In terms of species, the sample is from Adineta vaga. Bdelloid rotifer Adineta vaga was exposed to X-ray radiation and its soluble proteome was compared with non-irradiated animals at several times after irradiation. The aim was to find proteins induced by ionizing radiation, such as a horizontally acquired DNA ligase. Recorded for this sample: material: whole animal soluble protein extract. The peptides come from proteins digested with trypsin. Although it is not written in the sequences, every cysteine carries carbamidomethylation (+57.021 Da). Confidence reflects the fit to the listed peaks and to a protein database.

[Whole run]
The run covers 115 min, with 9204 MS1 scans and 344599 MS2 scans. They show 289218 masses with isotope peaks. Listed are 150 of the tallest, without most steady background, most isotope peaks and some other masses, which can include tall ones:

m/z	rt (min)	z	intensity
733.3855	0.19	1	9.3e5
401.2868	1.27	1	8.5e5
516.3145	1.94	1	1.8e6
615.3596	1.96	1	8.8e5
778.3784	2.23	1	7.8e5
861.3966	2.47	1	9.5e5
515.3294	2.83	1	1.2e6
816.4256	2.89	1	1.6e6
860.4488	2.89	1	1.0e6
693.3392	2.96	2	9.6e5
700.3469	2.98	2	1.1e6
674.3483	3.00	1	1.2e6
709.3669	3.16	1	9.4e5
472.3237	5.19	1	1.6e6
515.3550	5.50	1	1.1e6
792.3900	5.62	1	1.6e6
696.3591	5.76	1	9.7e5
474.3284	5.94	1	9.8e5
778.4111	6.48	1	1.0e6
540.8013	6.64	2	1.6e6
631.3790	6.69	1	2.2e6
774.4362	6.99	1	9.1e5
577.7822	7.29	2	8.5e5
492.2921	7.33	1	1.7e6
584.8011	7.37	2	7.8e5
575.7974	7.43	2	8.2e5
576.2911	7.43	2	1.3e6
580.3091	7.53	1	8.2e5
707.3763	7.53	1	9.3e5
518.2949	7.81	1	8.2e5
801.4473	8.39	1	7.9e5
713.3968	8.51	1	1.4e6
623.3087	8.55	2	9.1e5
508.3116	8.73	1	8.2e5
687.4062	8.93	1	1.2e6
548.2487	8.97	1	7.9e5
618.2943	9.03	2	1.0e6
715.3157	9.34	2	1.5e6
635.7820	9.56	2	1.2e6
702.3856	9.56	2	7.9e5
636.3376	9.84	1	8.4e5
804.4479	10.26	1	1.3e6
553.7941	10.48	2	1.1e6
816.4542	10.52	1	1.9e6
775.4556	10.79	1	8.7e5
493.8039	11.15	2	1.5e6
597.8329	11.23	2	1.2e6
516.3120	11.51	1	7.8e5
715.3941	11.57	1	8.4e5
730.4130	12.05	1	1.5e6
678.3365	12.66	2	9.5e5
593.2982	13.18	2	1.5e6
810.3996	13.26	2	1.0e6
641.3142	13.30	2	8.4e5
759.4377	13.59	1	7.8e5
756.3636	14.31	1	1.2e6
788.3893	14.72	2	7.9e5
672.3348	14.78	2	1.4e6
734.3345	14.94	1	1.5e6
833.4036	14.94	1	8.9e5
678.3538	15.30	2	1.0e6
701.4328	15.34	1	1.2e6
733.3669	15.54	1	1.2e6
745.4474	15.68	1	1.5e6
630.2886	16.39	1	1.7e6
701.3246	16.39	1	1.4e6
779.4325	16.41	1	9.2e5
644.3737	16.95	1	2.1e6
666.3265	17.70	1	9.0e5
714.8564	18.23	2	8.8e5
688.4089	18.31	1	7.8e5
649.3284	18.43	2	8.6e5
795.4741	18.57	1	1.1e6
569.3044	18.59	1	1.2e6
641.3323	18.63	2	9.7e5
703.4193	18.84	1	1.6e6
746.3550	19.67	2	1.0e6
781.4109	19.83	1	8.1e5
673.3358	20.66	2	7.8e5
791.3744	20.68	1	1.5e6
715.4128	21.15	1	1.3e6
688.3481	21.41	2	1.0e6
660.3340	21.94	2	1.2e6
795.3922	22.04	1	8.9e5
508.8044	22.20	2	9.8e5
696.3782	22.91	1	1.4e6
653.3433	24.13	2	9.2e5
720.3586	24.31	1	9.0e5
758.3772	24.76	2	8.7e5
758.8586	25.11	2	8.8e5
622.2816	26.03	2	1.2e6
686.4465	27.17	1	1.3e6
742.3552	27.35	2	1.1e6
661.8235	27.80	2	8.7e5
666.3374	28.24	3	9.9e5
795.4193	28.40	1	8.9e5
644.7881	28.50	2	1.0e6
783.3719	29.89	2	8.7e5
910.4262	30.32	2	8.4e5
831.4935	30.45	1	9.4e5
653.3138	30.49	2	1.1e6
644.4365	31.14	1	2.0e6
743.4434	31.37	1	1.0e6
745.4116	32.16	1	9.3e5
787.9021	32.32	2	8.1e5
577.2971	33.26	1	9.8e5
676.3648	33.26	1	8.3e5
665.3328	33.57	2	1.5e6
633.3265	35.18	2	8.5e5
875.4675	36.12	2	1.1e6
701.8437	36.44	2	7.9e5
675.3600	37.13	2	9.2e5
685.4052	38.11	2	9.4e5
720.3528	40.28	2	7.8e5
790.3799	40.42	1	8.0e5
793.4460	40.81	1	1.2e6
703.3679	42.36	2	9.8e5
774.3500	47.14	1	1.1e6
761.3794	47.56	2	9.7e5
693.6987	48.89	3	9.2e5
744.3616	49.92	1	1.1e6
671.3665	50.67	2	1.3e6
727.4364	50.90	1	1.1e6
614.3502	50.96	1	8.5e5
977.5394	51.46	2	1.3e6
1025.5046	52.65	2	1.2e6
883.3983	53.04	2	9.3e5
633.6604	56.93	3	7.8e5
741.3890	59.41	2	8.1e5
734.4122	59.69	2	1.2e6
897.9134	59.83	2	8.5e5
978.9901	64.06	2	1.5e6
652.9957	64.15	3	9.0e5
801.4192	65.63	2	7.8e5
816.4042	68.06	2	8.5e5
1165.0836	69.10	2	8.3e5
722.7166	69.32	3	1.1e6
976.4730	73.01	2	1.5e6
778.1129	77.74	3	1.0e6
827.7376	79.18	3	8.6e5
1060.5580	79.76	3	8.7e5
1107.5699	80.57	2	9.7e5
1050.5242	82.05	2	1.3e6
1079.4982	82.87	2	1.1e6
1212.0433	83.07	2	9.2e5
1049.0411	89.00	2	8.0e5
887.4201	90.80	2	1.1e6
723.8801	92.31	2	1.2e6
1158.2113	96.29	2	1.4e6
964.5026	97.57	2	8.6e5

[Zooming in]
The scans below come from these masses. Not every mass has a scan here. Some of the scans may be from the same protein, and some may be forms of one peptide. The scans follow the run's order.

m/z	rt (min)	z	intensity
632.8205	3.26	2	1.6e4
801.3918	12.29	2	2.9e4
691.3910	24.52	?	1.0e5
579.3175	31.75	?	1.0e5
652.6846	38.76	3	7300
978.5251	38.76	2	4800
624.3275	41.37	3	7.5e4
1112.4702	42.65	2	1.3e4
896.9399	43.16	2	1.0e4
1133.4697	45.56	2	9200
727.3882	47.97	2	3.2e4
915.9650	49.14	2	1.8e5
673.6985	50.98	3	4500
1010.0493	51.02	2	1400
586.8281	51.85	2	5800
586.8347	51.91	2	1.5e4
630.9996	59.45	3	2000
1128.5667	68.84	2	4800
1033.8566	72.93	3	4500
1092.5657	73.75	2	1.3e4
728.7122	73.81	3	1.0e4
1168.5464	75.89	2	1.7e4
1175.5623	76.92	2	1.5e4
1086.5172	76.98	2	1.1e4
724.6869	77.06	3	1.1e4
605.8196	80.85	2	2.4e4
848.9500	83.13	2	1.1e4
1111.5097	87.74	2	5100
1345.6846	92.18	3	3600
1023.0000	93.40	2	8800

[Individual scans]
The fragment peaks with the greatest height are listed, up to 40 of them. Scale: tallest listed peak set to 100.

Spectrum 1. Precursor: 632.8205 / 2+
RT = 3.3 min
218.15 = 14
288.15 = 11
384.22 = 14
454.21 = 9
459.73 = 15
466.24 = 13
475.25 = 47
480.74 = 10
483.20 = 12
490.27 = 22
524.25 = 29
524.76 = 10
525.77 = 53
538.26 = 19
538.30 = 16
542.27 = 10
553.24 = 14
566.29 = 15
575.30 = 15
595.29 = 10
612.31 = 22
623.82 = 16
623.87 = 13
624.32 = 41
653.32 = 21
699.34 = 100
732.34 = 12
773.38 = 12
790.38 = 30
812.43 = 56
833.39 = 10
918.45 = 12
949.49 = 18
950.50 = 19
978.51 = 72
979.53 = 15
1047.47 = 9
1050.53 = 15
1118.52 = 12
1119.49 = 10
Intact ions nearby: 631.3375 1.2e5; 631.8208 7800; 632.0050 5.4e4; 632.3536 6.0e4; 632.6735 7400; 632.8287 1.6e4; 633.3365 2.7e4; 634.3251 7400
Shortlist: no confident match

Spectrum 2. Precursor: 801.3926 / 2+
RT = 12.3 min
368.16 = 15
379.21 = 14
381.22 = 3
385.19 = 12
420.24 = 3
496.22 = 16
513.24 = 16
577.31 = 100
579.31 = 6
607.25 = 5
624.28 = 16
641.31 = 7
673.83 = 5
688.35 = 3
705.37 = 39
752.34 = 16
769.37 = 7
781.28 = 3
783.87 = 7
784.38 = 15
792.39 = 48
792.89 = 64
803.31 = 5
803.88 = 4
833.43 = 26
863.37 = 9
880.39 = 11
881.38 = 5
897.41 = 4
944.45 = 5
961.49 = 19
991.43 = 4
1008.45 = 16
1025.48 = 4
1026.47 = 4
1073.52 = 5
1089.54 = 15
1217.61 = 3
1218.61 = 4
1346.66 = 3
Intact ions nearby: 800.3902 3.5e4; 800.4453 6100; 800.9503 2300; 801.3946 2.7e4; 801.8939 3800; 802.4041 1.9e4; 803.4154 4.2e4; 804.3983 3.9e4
Shortlist: {"QQQQQQQQPTGFR": "near certain"}
Peak identities:
- y3, 379.21
- y5, 577.31
- y6, 705.37
- y7, 833.43
- y8, 961.49
- y9, 1089.54
- y10, 1217.61
- b3, 385.19
- b4, 513.24
- b5, 641.31
- b6, 769.37
- b7, 897.41
- b8, 1025.48
- y6-NH3, 688.35
- y8-NH3, 944.45
- b3-NH3, 368.16
- b4-NH3, 496.22
- b5-NH3, 624.28
- b6-NH3, 752.34
- b7-NH3, 880.39
- b8-NH3, 1008.45
- precursor-H2O^2, 792.39
- precursor-NH3^2, 792.89
- b8 iso1, 1026.47
- y10 iso1, 1218.61

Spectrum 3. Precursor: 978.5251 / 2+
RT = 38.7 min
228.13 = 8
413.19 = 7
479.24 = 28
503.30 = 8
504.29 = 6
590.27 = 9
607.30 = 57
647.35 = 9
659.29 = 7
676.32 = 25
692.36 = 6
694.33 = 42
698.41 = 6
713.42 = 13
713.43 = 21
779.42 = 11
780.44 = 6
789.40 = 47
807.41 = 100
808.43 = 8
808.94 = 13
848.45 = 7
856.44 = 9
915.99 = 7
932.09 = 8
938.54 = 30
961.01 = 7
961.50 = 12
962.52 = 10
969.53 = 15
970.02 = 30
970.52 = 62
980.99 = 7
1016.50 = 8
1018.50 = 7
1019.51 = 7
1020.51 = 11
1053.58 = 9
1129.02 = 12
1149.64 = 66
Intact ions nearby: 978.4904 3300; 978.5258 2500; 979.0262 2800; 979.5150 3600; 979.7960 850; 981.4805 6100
Shortlist: {"GAVNHQSIPNPQPISQLR": "very likely"}
Peak identities:
- y4, 503.30
- y6, 713.43
- y8, 938.54
- y10, 1149.64
- b3, 228.13
- b5, 479.24
- b6, 607.30
- b7, 694.33
- b8, 807.41
- b10, 1018.50
- y15-NH3^2, 856.44
- b6-NH3, 590.27
- b7-H2O, 676.32
- b8-H2O, 789.40
- a8, 779.42
- precursor-H2O^2, 969.53
- precursor-NH3^2, 970.02
- precursor-NH3^2 iso1, 970.52

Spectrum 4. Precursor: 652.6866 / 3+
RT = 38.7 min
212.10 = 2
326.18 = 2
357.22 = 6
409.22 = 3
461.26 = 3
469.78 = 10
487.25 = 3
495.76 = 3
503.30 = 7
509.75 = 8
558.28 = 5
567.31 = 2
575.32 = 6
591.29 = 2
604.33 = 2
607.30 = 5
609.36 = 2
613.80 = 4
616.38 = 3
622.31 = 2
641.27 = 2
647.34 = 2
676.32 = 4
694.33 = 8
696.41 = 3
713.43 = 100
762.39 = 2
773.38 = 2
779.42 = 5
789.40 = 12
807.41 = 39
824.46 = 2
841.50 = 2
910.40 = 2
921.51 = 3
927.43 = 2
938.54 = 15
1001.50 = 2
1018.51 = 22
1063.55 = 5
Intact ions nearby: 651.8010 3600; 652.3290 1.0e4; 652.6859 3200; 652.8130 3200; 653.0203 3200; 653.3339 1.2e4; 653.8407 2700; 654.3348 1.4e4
Same neutral mass as scan 3, in a different charge state and at about the same time. The peaks in common include scan 3's b6, b7, b8, b10, y4, y6 and y8.
Shortlist: {"GAVNHQSIPNPQPISQLR": "very likely"}
Peak identities:
- y4, 503.30
- y5, 616.38
- y6, 713.43
- y6^2, 357.22
- y7, 841.50
- y8, 938.54
- y8^2, 469.78
- y10^2, 575.32
- b6, 607.30
- b7, 694.33
- b8, 807.41
- b10, 1018.51
- b10^2, 509.75
- b11^2, 558.28
- b12^2, 622.31
- y6-NH3, 696.41
- y7-NH3, 824.46
- y8-NH3, 921.51
- y8-NH3^2, 461.26
- b7-H2O, 676.32
- b8-H2O, 789.40
- b10-NH3, 1001.50
- b12-NH3^2, 613.80
- b15-NH3^2, 762.39
- a8, 779.42
- PN internal, 212.10

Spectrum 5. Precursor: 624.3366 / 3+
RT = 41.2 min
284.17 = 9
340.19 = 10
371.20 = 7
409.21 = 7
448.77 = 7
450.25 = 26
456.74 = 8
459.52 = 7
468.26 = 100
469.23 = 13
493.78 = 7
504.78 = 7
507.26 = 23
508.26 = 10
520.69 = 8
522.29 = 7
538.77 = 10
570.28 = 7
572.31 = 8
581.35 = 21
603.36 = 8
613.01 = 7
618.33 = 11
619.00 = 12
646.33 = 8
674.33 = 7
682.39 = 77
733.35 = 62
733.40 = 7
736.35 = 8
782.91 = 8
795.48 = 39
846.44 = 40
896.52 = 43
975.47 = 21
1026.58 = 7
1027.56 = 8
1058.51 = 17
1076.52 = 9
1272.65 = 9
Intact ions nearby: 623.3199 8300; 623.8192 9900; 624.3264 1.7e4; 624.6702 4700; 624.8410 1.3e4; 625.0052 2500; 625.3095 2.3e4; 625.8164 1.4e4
Shortlist: {"KYNTPELETLTIPSHK": "near certain"}
Peak identities:
- y2, 284.17
- y3, 371.20
- y4, 468.26
- y5, 581.35
- y6, 682.39
- y7, 795.48
- y8, 896.52
- y8^2, 448.77
- y13^2, 733.40
- b4, 507.26
- b6, 733.35
- b7, 846.44
- b8, 975.47
- b9, 1076.52
- b9^2, 538.77
- y4-H2O, 450.25
- b9-H2O, 1058.51
- b11-H2O, 1272.65
- precursor-H2O^3, 618.33
- PEL internal, 340.19
- PELE internal, 469.23
- PELET internal, 570.28

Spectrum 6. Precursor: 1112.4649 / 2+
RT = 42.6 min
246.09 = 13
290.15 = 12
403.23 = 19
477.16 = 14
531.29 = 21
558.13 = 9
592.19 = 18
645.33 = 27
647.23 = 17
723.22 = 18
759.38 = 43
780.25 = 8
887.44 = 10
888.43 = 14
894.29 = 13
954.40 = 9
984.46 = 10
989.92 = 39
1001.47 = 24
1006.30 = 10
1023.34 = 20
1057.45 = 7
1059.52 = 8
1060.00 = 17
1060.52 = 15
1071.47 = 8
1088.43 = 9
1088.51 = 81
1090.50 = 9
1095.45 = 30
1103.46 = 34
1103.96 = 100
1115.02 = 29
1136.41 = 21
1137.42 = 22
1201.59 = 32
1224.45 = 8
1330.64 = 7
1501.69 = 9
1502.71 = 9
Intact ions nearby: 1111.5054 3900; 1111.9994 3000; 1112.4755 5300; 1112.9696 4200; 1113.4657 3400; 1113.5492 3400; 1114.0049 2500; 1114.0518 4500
Shortlist: {"NMACDM[Oxidation]GNEIANQNNQIDR": "near certain"}
Peak identities:
- y2, 290.15
- y3, 403.23
- y4, 531.29
- y5, 645.33
- y6, 759.38
- y7, 887.44
- y8, 1001.47
- y16^2, 954.40
- y17^2, 989.92
- b2, 246.09
- b4, 477.16
- b5, 592.19
- y8-NH3, 984.46
- precursor-H2O^2, 1103.46
- precursor-NH3^2, 1103.96

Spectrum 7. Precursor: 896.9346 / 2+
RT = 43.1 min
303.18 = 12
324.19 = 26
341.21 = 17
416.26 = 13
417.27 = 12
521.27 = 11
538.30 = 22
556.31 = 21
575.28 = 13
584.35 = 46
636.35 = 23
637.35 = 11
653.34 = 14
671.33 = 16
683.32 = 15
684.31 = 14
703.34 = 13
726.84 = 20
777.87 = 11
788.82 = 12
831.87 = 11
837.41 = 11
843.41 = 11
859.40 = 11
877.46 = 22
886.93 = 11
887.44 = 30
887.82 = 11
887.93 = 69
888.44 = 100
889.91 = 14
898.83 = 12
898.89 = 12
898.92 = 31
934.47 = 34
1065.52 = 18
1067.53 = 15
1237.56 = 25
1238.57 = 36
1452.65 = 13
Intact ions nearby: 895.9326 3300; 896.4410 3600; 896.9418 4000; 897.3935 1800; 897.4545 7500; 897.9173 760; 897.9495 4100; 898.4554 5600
Shortlist: {"QIVAQN[Deamidated]GM[Oxidation]GPGSGYIQR": "toss-up", "QIVAQ[Deamidated]NGM[Oxidation]GPGSGYIQR": "long shot"}
Peak identities under the best match:
- y2, 303.18
- y3, 416.26
- y5, 636.35
- y8, 877.46
- y9, 934.47
- y14, 1452.65
- y14^2, 726.84
- b3, 341.21
- b8, 859.40
- b3-NH3, 324.19
- precursor-H2O^2, 887.93
- precursor-NH3^2, 888.44
- PGSGYI internal, 575.28

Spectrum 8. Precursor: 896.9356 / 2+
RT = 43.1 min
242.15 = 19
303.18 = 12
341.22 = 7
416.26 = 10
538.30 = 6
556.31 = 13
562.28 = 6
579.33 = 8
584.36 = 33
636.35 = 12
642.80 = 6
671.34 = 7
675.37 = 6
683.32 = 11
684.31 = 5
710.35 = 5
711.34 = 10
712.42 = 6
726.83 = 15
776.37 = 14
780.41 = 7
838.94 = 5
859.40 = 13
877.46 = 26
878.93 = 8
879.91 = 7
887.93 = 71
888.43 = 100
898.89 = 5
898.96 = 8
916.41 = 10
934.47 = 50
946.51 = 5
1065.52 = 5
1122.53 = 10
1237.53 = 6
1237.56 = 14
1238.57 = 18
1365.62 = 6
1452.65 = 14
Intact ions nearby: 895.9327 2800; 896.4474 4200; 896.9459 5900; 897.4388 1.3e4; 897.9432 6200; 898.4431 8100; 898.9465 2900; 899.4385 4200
Shortlist: {"QIVAQN[Deamidated]GM[Oxidation]GPGSGYIQR": "very likely", "QIVAQ[Deamidated]NGM[Oxidation]GPGSGYIQR": "long shot"}
Peak identities under the best match:
- y2, 303.18
- y3, 416.26
- y4, 579.33
- y5, 636.35
- y7, 780.41
- y8, 877.46
- y9, 934.47
- y14, 1452.65
- y14^2, 726.83
- y15^2, 776.37
- b2, 242.15
- b3, 341.22
- b8, 859.40
- b9, 916.41
- precursor-H2O^2, 887.93
- precursor-NH3^2, 888.43

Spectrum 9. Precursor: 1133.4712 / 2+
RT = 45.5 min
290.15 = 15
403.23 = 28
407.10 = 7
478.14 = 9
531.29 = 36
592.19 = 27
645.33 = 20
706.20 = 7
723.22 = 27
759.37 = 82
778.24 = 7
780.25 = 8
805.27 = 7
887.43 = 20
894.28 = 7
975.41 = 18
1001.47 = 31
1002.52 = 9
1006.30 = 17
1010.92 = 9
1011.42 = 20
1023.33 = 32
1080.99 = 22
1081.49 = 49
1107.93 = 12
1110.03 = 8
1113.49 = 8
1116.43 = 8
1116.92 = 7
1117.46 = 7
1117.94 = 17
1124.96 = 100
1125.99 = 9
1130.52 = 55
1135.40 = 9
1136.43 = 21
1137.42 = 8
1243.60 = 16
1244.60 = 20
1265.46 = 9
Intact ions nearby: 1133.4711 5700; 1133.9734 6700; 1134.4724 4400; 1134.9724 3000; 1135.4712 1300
Shortlist: {"NMACDMGNEIENQNNQIDR": "near certain"}
Peak identities:
- y2, 290.15
- y3, 403.23
- y4, 531.29
- y5, 645.33
- y6, 759.37
- y7, 887.43
- y8, 1001.47
- y9, 1130.52
- y10, 1243.60
- y16^2, 975.41
- y17^2, 1010.92
- b5, 592.19
- b6, 723.22
- b7, 780.25
- b8, 894.28
- b9, 1023.33
- b10, 1136.43
- b11, 1265.46
- y9-NH3, 1113.49
- b6-NH3, 706.20
- b9-NH3, 1006.30
- precursor-NH3^2, 1124.96
- MACD internal, 478.14
- y17^2 iso1, 1011.42
- y10 iso1, 1244.60

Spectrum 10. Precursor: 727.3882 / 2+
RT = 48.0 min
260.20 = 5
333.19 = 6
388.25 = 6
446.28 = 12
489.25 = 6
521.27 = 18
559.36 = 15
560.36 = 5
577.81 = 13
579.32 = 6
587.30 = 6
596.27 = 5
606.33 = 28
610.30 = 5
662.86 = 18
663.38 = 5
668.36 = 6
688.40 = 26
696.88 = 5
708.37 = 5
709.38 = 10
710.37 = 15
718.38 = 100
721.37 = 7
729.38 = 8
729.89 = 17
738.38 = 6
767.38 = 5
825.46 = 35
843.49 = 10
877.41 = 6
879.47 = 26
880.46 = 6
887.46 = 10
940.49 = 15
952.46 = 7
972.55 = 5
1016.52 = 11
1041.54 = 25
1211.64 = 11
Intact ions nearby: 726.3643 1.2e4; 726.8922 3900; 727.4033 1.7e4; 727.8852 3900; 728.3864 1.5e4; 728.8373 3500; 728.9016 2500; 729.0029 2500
Shortlist: {"ELGLTDHEILTGR": "near certain"}
Peak identities:
- y3, 333.19
- y4, 446.28
- y5, 559.36
- y6, 688.40
- y7, 825.46
- y8, 940.49
- y9, 1041.54
- y9^2, 521.27
- y10^2, 577.81
- y11, 1211.64
- y11^2, 606.33
- y12^2, 662.86
- b8-H2O, 877.41
- precursor-H2O^2, 718.38

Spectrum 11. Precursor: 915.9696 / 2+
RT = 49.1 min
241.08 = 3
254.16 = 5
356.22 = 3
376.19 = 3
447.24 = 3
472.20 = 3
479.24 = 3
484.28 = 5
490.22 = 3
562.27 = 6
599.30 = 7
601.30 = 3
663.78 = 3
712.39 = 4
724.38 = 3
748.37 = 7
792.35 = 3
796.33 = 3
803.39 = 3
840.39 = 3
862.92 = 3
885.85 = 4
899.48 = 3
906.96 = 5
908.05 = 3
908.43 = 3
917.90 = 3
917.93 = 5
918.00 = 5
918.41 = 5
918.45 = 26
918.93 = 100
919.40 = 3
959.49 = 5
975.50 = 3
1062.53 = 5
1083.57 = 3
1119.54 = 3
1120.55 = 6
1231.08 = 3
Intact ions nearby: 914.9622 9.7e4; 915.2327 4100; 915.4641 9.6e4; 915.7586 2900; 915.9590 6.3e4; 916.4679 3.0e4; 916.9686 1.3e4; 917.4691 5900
Shortlist: {"ILEQDLGSVQGTSQMPK": "very likely"}
Peak identities:
- y7, 748.37
- y9, 975.50
- y10, 1062.53
- y11, 1119.54
- b3, 356.22
- b4, 484.28
- b5, 599.30
- b6, 712.39
- b10, 1083.57
- y9-H2O^2, 479.24
- precursor-H2O^2, 906.96

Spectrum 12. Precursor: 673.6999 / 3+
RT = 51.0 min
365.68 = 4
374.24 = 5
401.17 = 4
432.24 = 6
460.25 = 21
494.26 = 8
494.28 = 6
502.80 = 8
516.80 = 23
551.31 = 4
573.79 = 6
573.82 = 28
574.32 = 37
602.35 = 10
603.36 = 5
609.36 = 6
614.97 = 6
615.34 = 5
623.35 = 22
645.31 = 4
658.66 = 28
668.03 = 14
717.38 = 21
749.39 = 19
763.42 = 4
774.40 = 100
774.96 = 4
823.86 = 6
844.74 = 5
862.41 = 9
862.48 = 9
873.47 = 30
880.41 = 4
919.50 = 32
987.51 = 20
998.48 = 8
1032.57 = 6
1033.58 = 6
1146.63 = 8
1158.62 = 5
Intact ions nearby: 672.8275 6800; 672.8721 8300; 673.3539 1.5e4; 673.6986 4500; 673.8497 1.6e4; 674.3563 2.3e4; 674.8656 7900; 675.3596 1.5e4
Shortlist: {"KIDHPSALGLNVGDDLQVK": "near certain"}
Peak identities:
- y3, 374.24
- y5, 602.35
- y6, 717.38
- y7, 774.40
- y8, 873.47
- y9, 987.51
- y9^2, 494.26
- y15^2, 763.42
- b4, 494.28
- b7, 749.39
- b8, 862.48
- b9, 919.50
- b9^2, 460.25
- b10, 1032.57
- b10^2, 516.80
- b11, 1146.63
- b11^2, 573.82
- b12^2, 623.35
- precursor-NH3^3, 668.03
- GDDL internal, 401.17
- b11^2 iso1, 574.32
- b10 iso1, 1033.58

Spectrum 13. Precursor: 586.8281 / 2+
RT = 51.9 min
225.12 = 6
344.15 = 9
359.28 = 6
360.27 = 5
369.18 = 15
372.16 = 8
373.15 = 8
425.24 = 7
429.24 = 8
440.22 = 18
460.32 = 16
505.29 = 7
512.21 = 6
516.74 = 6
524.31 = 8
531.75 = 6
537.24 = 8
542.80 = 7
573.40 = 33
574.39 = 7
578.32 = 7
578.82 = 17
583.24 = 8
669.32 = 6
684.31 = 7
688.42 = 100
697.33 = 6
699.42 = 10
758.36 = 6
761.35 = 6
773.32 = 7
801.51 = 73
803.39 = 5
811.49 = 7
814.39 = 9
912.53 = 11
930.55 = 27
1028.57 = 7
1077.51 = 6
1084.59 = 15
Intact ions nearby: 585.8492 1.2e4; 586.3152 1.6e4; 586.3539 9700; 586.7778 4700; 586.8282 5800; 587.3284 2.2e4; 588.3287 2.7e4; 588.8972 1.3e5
Shortlist: none found

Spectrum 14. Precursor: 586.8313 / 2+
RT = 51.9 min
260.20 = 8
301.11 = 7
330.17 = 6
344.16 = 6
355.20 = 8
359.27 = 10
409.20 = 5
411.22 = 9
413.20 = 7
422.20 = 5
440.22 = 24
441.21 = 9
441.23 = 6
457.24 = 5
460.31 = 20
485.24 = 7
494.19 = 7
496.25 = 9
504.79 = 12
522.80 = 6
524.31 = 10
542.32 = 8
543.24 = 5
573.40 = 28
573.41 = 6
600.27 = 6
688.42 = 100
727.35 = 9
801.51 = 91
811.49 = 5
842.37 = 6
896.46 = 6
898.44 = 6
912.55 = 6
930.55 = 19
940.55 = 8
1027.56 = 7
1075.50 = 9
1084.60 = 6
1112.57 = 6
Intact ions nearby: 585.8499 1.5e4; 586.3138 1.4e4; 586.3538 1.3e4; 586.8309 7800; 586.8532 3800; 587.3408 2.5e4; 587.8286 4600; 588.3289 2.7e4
Shortlist: none found

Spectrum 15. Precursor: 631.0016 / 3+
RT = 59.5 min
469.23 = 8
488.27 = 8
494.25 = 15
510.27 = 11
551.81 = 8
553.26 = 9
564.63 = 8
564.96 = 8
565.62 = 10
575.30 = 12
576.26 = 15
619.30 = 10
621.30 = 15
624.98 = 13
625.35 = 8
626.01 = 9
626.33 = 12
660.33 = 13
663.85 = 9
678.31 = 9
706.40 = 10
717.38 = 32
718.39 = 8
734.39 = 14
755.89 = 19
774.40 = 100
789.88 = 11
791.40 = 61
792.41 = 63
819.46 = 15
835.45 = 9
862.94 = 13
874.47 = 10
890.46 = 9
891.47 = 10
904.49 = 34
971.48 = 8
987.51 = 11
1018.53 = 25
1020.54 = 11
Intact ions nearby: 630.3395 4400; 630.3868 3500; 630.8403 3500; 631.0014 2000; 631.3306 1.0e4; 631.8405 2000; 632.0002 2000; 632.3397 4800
Compared with scan 12, this peptide measures about 128.09 Da lighter. Shared peaks include scan 12's y6, y7, y9 and y9^2. Shifted by that mass: scan 12's b7 to 621.30 (b6 here), b8 to 734.39 (b7 here), b9 to 791.40 (b8 here), b10 to 904.49 (b9 here), b11 to 1018.53 (b10 here).
Shortlist: {"IDHPSALGLNVGDDLQVK": "very likely"}
Peak identities:
- y6, 717.38
- y7, 774.40
- y9, 987.51
- y9^2, 494.25
- b6, 621.30
- b7, 734.39
- b8, 791.40
- b9, 904.49
- b10, 1018.53

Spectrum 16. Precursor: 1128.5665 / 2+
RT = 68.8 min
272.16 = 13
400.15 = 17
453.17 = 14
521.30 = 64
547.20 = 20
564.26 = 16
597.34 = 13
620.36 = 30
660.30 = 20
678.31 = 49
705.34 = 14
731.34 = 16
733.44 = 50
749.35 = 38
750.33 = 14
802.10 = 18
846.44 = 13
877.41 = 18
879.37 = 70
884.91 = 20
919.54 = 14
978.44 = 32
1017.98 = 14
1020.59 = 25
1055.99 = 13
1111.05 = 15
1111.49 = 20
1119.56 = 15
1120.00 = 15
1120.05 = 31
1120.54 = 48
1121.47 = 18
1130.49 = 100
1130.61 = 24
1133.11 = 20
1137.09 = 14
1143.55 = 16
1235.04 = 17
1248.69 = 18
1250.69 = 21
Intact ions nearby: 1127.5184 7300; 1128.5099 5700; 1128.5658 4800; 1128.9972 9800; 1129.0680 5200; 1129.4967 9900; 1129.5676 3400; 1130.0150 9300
Shortlist: {"FSDGSAIAQMNNTSVLVTSVSK": "very likely"}
Peak identities:
- y5, 521.30
- y6, 620.36
- y7, 733.44
- y9, 919.54
- y10, 1020.59
- y12, 1248.69
- y16^2, 846.44
- b7, 678.31
- b8, 749.35
- b9, 877.41
- b7-H2O, 660.30
- b8-H2O, 731.34
- precursor-H2O^2, 1119.56
- precursor-NH3^2, 1120.05
- SAI internal, 272.16
- precursor-NH3^2 iso1, 1120.54

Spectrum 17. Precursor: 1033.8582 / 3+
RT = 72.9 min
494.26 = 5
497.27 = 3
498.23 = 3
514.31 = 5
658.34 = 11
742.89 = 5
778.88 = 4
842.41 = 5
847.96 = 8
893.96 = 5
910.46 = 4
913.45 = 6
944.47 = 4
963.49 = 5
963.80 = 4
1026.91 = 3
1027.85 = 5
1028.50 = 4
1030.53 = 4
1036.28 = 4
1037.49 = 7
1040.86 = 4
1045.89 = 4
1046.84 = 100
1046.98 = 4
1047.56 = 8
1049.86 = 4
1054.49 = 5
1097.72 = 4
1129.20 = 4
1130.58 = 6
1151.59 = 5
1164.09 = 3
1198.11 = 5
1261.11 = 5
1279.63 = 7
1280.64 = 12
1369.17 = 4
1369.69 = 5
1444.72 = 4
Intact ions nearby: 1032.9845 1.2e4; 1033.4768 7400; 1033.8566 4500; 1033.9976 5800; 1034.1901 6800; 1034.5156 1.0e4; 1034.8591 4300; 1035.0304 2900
Shortlist: {"NVGTAVYHAQYNSPIGLYSDDKVLEAFK": "very likely"}
Peak identities:
- y4, 494.26
- y10, 1151.59
- y13^2, 742.89
- y15^2, 847.96
- y21^2, 1198.11
- y22^2, 1279.63
- b8, 842.41
- b9, 913.45
- y9-NH3, 1047.56
- precursor-H2O^3, 1027.85

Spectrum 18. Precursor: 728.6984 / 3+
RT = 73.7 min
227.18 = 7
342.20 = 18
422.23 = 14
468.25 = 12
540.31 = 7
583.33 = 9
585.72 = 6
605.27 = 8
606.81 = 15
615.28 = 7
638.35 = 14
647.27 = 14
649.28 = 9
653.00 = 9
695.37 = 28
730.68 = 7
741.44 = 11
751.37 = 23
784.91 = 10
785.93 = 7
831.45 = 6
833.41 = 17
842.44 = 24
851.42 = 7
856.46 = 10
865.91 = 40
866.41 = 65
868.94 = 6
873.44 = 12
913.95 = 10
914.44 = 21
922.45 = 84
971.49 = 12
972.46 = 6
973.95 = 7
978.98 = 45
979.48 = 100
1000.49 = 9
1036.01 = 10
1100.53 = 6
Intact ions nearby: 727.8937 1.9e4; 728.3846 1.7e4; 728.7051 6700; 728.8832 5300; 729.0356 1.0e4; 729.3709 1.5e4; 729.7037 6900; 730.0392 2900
Shortlist: {"LLEEMKEPELEFGGIYTGK picked at isotope +1": "very likely"}
Peak identities:
- y4, 468.25
- y6, 638.35
- y7, 695.37
- y8, 842.44
- y9, 971.49
- y16^2, 914.44
- b7, 873.44
- b10^2, 606.81

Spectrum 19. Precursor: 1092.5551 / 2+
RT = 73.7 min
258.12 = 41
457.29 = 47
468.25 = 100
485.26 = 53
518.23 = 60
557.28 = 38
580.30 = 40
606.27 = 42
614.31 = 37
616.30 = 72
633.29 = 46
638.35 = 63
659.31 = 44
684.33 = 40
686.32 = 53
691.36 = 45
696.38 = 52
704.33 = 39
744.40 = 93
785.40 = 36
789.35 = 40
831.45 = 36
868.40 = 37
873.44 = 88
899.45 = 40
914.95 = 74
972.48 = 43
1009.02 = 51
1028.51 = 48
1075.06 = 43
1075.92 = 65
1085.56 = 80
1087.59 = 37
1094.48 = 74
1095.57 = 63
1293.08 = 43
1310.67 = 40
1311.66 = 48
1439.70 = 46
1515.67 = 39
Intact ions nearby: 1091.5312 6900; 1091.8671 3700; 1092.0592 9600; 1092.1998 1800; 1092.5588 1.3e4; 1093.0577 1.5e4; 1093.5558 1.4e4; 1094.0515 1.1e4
Shortlist: {"LLEEMKEPELEFGGIYTGK picked at isotope +1": "likely"}
Peak identities:
- y4, 468.25
- y6, 638.35
- y12, 1310.67
- y13, 1439.70
- b4, 485.26
- b5, 616.30
- b6, 744.40
- b7, 873.44
- EEMK internal, 518.23

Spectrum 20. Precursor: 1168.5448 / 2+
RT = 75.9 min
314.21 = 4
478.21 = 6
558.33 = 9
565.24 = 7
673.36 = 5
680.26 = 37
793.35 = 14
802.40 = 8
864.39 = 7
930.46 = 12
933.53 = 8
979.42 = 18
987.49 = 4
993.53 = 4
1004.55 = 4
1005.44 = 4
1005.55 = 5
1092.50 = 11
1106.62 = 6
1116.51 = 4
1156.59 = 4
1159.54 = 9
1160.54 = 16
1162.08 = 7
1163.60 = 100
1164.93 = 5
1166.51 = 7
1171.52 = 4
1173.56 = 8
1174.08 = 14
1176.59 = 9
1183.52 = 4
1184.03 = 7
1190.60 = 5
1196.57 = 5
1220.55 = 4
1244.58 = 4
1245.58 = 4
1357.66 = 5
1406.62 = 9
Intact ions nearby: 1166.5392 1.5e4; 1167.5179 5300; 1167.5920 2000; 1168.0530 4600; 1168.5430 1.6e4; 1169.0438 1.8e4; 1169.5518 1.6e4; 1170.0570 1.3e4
Shortlist: {"TLVMLDEQGEQLDAIDSGMDR": "very likely"}
Peak identities:
- y4, 478.21
- y5, 565.24
- y6, 680.26
- y7, 793.35
- y8, 864.39
- y9, 979.42
- y10, 1092.50
- y11, 1220.55
- y13, 1406.62
- b3, 314.21
- b5, 558.33
- b6, 673.36
- b7, 802.40
- b8, 930.46
- b9, 987.49
- b10, 1116.51
- b11, 1244.58
- b12, 1357.66
- precursor-H2O^2, 1159.54
- b11 iso1, 1245.58

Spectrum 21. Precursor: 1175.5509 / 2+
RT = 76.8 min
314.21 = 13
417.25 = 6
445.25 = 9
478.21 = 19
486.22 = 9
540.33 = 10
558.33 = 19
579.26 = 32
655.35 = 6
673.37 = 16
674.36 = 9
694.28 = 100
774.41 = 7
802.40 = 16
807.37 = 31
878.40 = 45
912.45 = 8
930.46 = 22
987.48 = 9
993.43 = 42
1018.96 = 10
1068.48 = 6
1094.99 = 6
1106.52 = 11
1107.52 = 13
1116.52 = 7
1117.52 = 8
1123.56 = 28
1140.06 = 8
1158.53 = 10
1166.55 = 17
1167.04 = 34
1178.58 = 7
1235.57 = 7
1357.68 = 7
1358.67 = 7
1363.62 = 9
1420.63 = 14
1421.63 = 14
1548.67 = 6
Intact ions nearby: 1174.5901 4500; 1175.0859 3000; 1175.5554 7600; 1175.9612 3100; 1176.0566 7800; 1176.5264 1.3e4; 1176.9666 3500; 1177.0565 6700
Shortlist: none found

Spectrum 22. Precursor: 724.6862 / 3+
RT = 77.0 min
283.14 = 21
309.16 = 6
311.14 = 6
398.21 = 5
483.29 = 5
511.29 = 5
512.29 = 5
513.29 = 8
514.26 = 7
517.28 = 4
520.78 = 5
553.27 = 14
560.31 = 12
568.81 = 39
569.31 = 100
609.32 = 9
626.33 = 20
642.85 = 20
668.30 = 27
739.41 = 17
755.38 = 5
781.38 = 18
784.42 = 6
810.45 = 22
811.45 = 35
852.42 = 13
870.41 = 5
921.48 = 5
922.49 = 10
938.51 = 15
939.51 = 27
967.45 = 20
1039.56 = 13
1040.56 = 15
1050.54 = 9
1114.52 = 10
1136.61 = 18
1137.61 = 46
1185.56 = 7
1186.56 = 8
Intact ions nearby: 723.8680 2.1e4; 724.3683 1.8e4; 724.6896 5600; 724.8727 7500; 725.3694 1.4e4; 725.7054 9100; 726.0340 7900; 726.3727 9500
Shortlist: {"GQTQVLCTVAFDALDSQYR": "very likely"}
Peak identities:
- y4, 553.27
- y5, 668.30
- y6, 781.38
- y7, 852.42
- y8, 967.45
- y9, 1114.52
- y10, 1185.56
- b5, 514.26
- b8-H2O, 870.41
- y10 iso1, 1186.56

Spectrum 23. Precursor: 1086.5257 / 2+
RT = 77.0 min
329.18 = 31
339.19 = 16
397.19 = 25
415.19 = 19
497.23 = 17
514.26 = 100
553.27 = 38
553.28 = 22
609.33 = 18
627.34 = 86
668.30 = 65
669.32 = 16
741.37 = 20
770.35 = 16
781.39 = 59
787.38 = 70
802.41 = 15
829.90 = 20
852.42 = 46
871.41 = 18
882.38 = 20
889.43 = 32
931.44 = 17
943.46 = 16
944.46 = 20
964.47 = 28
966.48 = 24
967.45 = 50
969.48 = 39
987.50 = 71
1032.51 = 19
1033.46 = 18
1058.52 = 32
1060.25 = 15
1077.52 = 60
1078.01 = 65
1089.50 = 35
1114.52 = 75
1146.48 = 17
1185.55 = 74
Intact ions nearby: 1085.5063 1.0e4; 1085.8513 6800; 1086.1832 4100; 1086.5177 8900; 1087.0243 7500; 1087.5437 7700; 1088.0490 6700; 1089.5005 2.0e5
The same neutral mass as scan 22, in a different charge state and at about the same time. The peaks in common include that scan's b5, y4, y5, y6, y7, y8, y9 and y10.
Shortlist: {"GQTQVLCTVAFDALDSQYR": "near certain"}
Peak identities:
- y4, 553.27
- y5, 668.30
- y6, 781.39
- y7, 852.42
- y8, 967.45
- y9, 1114.52
- y10, 1185.55
- y14^2, 829.90
- y16^2, 943.46
- b4, 415.19
- b5, 514.26
- b6, 627.34
- b7, 787.38
- b9, 987.50
- b10, 1058.52
- b4-H2O, 397.19
- b5-NH3, 497.23
- b6-H2O, 609.33
- b7-NH3, 770.35
- b8-NH3, 871.41
- b9-H2O, 969.48
- precursor-H2O^2, 1077.52
- precursor-NH3^2, 1078.01
- TQV internal, 329.18

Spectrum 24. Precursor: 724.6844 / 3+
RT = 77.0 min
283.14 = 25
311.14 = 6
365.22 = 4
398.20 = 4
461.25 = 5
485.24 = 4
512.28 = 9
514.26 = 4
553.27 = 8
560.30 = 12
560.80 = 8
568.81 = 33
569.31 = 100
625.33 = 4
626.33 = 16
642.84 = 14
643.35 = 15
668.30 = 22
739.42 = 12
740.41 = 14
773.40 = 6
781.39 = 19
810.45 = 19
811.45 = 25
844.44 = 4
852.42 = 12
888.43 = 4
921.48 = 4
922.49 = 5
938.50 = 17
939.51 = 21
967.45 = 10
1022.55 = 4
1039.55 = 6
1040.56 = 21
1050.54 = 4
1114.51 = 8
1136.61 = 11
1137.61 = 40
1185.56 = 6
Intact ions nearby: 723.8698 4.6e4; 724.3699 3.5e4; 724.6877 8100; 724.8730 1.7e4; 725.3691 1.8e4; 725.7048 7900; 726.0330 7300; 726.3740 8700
The same precursor as scan 22 and at about the same time. The peaks in common include that scan's b5, y4, y5, y6, y7, y8, y9 and y10.
Shortlist: {"GQTQVLCTVAFDALDSQYR": "near certain"}
Peak identities:
- y4, 553.27
- y5, 668.30
- y6, 781.39
- y7, 852.42
- y8, 967.45
- y9, 1114.51
- y10, 1185.56
- b5, 514.26
- b8, 888.43

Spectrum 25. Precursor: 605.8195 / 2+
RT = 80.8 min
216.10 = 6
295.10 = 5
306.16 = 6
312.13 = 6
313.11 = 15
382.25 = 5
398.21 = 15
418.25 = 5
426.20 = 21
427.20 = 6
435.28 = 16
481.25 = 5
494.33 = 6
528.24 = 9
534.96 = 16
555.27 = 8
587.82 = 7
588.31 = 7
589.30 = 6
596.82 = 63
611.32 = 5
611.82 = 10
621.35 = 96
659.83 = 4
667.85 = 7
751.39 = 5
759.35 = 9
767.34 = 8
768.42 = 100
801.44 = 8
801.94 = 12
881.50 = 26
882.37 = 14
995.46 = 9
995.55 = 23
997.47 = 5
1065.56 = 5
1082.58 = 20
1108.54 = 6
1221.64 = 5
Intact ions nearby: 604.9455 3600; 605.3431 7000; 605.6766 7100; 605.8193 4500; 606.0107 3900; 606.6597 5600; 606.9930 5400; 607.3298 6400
Shortlist: {"QSNLFWFIR": "near certain"}
Peak identities:
- y3, 435.28
- y4, 621.35
- y5, 768.42
- y6, 881.50
- y7, 995.55
- y8, 1082.58
- b2, 216.10
- y3-NH3, 418.25
- y5-NH3, 751.39
- y8-NH3, 1065.56
- b3-H2O, 312.13
- b3-NH3, 313.11
- b4-NH3, 426.20
- b6-NH3, 759.35
- precursor-H2O^2, 596.82

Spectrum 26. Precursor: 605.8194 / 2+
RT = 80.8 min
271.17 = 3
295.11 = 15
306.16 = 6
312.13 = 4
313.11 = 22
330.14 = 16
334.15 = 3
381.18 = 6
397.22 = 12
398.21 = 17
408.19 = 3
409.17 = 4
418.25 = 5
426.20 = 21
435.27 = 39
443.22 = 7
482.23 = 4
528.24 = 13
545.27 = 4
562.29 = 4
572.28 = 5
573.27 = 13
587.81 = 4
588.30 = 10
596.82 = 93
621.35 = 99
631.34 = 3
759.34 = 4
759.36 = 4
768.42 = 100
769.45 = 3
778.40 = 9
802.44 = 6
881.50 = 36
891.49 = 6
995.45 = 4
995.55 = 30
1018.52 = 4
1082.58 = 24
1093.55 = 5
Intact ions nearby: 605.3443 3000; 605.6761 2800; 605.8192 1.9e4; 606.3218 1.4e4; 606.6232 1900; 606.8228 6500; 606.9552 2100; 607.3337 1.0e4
The same precursor as scan 25 and at about the same time. Shared peaks include that scan's y3, y4, y5, y6, y7 and y8.
Shortlist: {"QSNLFWFIR": "near certain"}
Peak identities:
- y3, 435.27
- y4, 621.35
- y5, 768.42
- y6, 881.50
- y7, 995.55
- y8, 1082.58
- b3, 330.14
- b4, 443.22
- y2-NH3, 271.17
- b3-H2O, 312.13
- b3-NH3, 313.11
- b4-NH3, 426.20
- b5-H2O, 572.28
- b5-NH3, 573.27
- b6-NH3, 759.34
- b8-H2O, 1018.52
- precursor-H2O^2, 596.82
- FW-CO internal, 306.16
- FW internal, 334.15

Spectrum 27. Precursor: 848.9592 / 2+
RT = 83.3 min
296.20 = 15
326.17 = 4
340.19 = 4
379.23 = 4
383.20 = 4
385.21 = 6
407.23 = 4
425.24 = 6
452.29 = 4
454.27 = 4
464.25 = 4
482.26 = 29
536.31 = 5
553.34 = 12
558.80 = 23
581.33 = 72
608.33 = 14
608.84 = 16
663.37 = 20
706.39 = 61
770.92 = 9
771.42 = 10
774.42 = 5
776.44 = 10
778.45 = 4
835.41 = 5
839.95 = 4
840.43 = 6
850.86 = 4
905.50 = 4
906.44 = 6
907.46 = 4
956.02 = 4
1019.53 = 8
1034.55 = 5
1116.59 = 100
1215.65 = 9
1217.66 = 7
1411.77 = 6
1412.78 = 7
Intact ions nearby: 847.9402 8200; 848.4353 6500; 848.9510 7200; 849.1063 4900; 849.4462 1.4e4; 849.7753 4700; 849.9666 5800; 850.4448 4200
Shortlist: {"GVEPVVPNELPFMIR": "near certain"}
Peak identities:
- y5, 663.37
- y6, 776.44
- y7, 905.50
- y8, 1019.53
- y9, 1116.59
- y9^2, 558.80
- y10, 1215.65
- y10^2, 608.33
- y12, 1411.77
- y12^2, 706.39
- y13^2, 770.92
- b4, 383.20
- b5, 482.26
- b6, 581.33
- b10, 1034.55
- b5-H2O, 464.25
- b8-H2O, 774.42
- a5, 454.27
- a6, 553.34
- precursor-H2O^2, 839.95
- PVV internal, 296.20
- VEP internal, 326.17
- ELP internal, 340.19
- VEPV internal, 425.24
- y10^2 iso1, 608.84
- y13^2 iso1, 771.42
- y12 iso1, 1412.78

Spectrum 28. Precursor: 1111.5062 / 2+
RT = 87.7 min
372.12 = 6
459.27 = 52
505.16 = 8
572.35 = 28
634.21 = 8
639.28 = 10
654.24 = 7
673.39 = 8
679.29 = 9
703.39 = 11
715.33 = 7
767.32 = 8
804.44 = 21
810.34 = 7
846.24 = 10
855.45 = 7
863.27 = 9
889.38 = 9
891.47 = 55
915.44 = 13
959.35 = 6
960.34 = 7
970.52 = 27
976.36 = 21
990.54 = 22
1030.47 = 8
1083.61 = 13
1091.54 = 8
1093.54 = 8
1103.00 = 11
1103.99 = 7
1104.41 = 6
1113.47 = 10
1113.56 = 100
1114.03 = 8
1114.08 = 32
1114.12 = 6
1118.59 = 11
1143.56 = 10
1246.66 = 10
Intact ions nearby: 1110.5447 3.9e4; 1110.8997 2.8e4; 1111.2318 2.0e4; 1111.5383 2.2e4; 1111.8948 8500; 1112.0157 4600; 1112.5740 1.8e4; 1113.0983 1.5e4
Shortlist: {"[Formyl]-EGEM[Oxidation]EENLQQVSTMIGNLR": "likely"}
Peak identities:
- y4, 459.27
- y5, 572.35
- y6, 703.39
- y7, 804.44
- y8, 891.47
- y9, 990.54
- y10, 1118.59
- y11, 1246.66
- b7, 863.27
- b8, 976.36
- b9, 1104.41
- b7-NH3, 846.24
- precursor-NH3^2, 1103.00

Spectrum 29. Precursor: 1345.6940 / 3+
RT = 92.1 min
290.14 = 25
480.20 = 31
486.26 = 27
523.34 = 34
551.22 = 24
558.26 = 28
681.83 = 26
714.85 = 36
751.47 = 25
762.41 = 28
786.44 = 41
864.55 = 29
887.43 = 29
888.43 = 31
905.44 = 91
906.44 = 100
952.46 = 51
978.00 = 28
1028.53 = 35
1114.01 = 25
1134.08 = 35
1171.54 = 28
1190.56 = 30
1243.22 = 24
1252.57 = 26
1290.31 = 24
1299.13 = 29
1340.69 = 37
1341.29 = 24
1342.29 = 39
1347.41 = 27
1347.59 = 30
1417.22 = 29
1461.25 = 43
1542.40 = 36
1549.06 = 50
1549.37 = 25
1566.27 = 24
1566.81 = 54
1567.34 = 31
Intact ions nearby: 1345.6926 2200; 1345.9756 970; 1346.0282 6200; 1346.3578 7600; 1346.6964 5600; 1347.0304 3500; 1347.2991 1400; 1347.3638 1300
Shortlist: {"LQGGSDFSIPLSIQLVNPDTPAHAYGLNAGDQVISINGR": "toss-up"}
Peak identities:
- y23^2, 1190.56
- y27^2, 1417.22
- b6, 558.26
- b9, 905.44
- b9-H2O, 887.43
- b9-NH3, 888.43
- b31-H2O^2, 1566.27
- b9 iso1, 906.44

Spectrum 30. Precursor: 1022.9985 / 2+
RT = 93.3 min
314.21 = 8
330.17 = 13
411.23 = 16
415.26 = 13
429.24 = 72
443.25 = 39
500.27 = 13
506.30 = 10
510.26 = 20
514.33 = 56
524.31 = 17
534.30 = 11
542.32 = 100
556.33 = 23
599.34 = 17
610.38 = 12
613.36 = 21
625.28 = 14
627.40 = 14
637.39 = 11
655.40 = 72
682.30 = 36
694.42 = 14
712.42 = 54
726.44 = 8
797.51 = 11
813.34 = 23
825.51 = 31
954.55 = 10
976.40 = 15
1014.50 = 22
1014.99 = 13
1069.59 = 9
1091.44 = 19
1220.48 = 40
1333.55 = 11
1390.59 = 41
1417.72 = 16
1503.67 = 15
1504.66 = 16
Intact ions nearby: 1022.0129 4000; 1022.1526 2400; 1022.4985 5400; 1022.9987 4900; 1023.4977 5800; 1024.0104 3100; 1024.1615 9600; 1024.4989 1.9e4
Shortlist: {"VLTDILGIEDYMGDTDFK": "near certain"}
Peak identities:
- y4, 510.26
- y5, 625.28
- y6, 682.30
- y7, 813.34
- y8, 976.40
- y9, 1091.44
- y10, 1220.48
- y11, 1333.55
- y12, 1390.59
- y13, 1503.67
- b3, 314.21
- b4, 429.24
- b5, 542.32
- b6, 655.40
- b7, 712.42
- b8, 825.51
- b9, 954.55
- b10, 1069.59
- b4-H2O, 411.23
- b5-H2O, 524.31
- b6-H2O, 637.39
- b7-H2O, 694.42
- a5, 514.33
- a8, 797.51
- LTD internal, 330.17
- LTDI internal, 443.25
- y13 iso1, 1504.66

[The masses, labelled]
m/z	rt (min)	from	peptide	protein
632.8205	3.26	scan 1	not assigned	-
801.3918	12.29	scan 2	QQQQQQQQPTGFR	a variant or close relative of PDZ domain-containing protein (A0A816GDF9)
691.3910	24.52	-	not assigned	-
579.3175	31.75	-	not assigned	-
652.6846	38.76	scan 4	GAVNHQSIPNPQPISQLR	PDZ domain-containing protein (A0A816GDF9)
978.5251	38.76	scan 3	GAVNHQSIPNPQPISQLR	PDZ domain-containing protein (A0A816GDF9)
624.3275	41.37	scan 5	KYNTPELETLTIPSHK	polyribonucleotide nucleotidyltransferase (A0A813YIW5)
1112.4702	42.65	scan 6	NMACDM[Oxidation]GNEIANQNNQIDR	a variant or close relative of Synaptosomal-associated protein (A0A813ZD76)
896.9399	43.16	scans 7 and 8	QIVAQN[Deamidated]GM[Oxidation]GPGSGYIQR (site uncertain)	a variant or close relative of Synaptosomal-associated protein (A0A813ZD76)
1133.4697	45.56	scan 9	NMACDMGNEIENQNNQIDR	Synaptosomal-associated protein (A0A813ZD76)
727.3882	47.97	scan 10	ELGLTDHEILTGR	polyribonucleotide nucleotidyltransferase (A0A813YIW5)
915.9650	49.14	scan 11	ILEQDLGSVQGTSQMPK	PDZ domain-containing protein (A0A816GDF9)
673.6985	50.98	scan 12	KIDHPSALGLNVGDDLQVK	polyribonucleotide nucleotidyltransferase (A0A813YIW5)
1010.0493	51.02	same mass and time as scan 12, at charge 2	KIDHPSALGLNVGDDLQVK	polyribonucleotide nucleotidyltransferase (A0A813YIW5)
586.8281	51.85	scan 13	not assigned	-
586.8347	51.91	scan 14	not assigned	-
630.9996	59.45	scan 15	IDHPSALGLNVGDDLQVK	polyribonucleotide nucleotidyltransferase (A0A813YIW5)
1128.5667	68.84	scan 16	FSDGSAIAQMNNTSVLVTSVSK	polyribonucleotide nucleotidyltransferase (A0A813YIW5)
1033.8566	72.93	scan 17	NVGTAVYHAQYNSPIGLYSDDKVLEAFK	PDZ domain-containing protein (A0A816GDF9)
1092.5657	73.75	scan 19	LLEEMKEPELEFGGIYTGK picked at isotope +1 (uncertain)	polyribonucleotide nucleotidyltransferase (A0A813YIW5), if the peptide is right
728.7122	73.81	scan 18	LLEEMKEPELEFGGIYTGK picked at isotope +1	polyribonucleotide nucleotidyltransferase (A0A813YIW5)
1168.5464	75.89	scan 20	TLVMLDEQGEQLDAIDSGMDR	Synaptosomal-associated protein (A0A813ZD76)
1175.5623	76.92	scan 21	not assigned	-
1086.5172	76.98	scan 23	GQTQVLCTVAFDALDSQYR	polyribonucleotide nucleotidyltransferase (A0A813YIW5)
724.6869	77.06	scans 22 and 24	GQTQVLCTVAFDALDSQYR	polyribonucleotide nucleotidyltransferase (A0A813YIW5)
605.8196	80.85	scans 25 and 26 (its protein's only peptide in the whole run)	QSNLFWFIR	Glycosyl hydrolase family 13 catalytic domain-containing protein (A0A813RH81) (rests on one peptide)
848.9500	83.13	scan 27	GVEPVVPNELPFMIR	polyribonucleotide nucleotidyltransferase (A0A813YIW5)
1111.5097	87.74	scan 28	[Formyl]-EGEM[Oxidation]EENLQQVSTMIGNLR (uncertain)	Synaptosomal-associated protein (A0A813ZD76), if the peptide is right
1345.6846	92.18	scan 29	LQGGSDFSIPLSIQLVNPDTPAHAYGLNAGDQVISINGR (uncertain)	PDZ domain-containing protein (A0A816GDF9), if the peptide is right
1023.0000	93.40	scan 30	VLTDILGIEDYMGDTDFK	polyribonucleotide nucleotidyltransferase (A0A813YIW5)

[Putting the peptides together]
- Scans 2, 3, 4, 11 and 17: 4 peptides of PDZ domain-containing protein (XAT740_LOCUS59111, A0A816GDF9, Adineta ricciae) or of its close relatives. Scan 29 may belong here too.
- Scans 5, 10, 12, 15, 16, 18, 22, 23, 24, 27 and 30: 9 peptides of polyribonucleotide nucleotidyltransferase (XAT740_LOCUS7195, A0A813YIW5, Adineta ricciae). These scans cover residues 30-51, 87-99, 352-370, 420-434, 491-508, 568-583, 634-652 and 683-701 of its 760 residues. Scan 19 may belong here too.
- Scans 6, 8, 9 and 20: 4 peptides of Synaptosomal-associated protein (XAT740_LOCUS7857, A0A813ZD76, Adineta ricciae) or of its close relatives. Scans 7 and 28 may belong here too.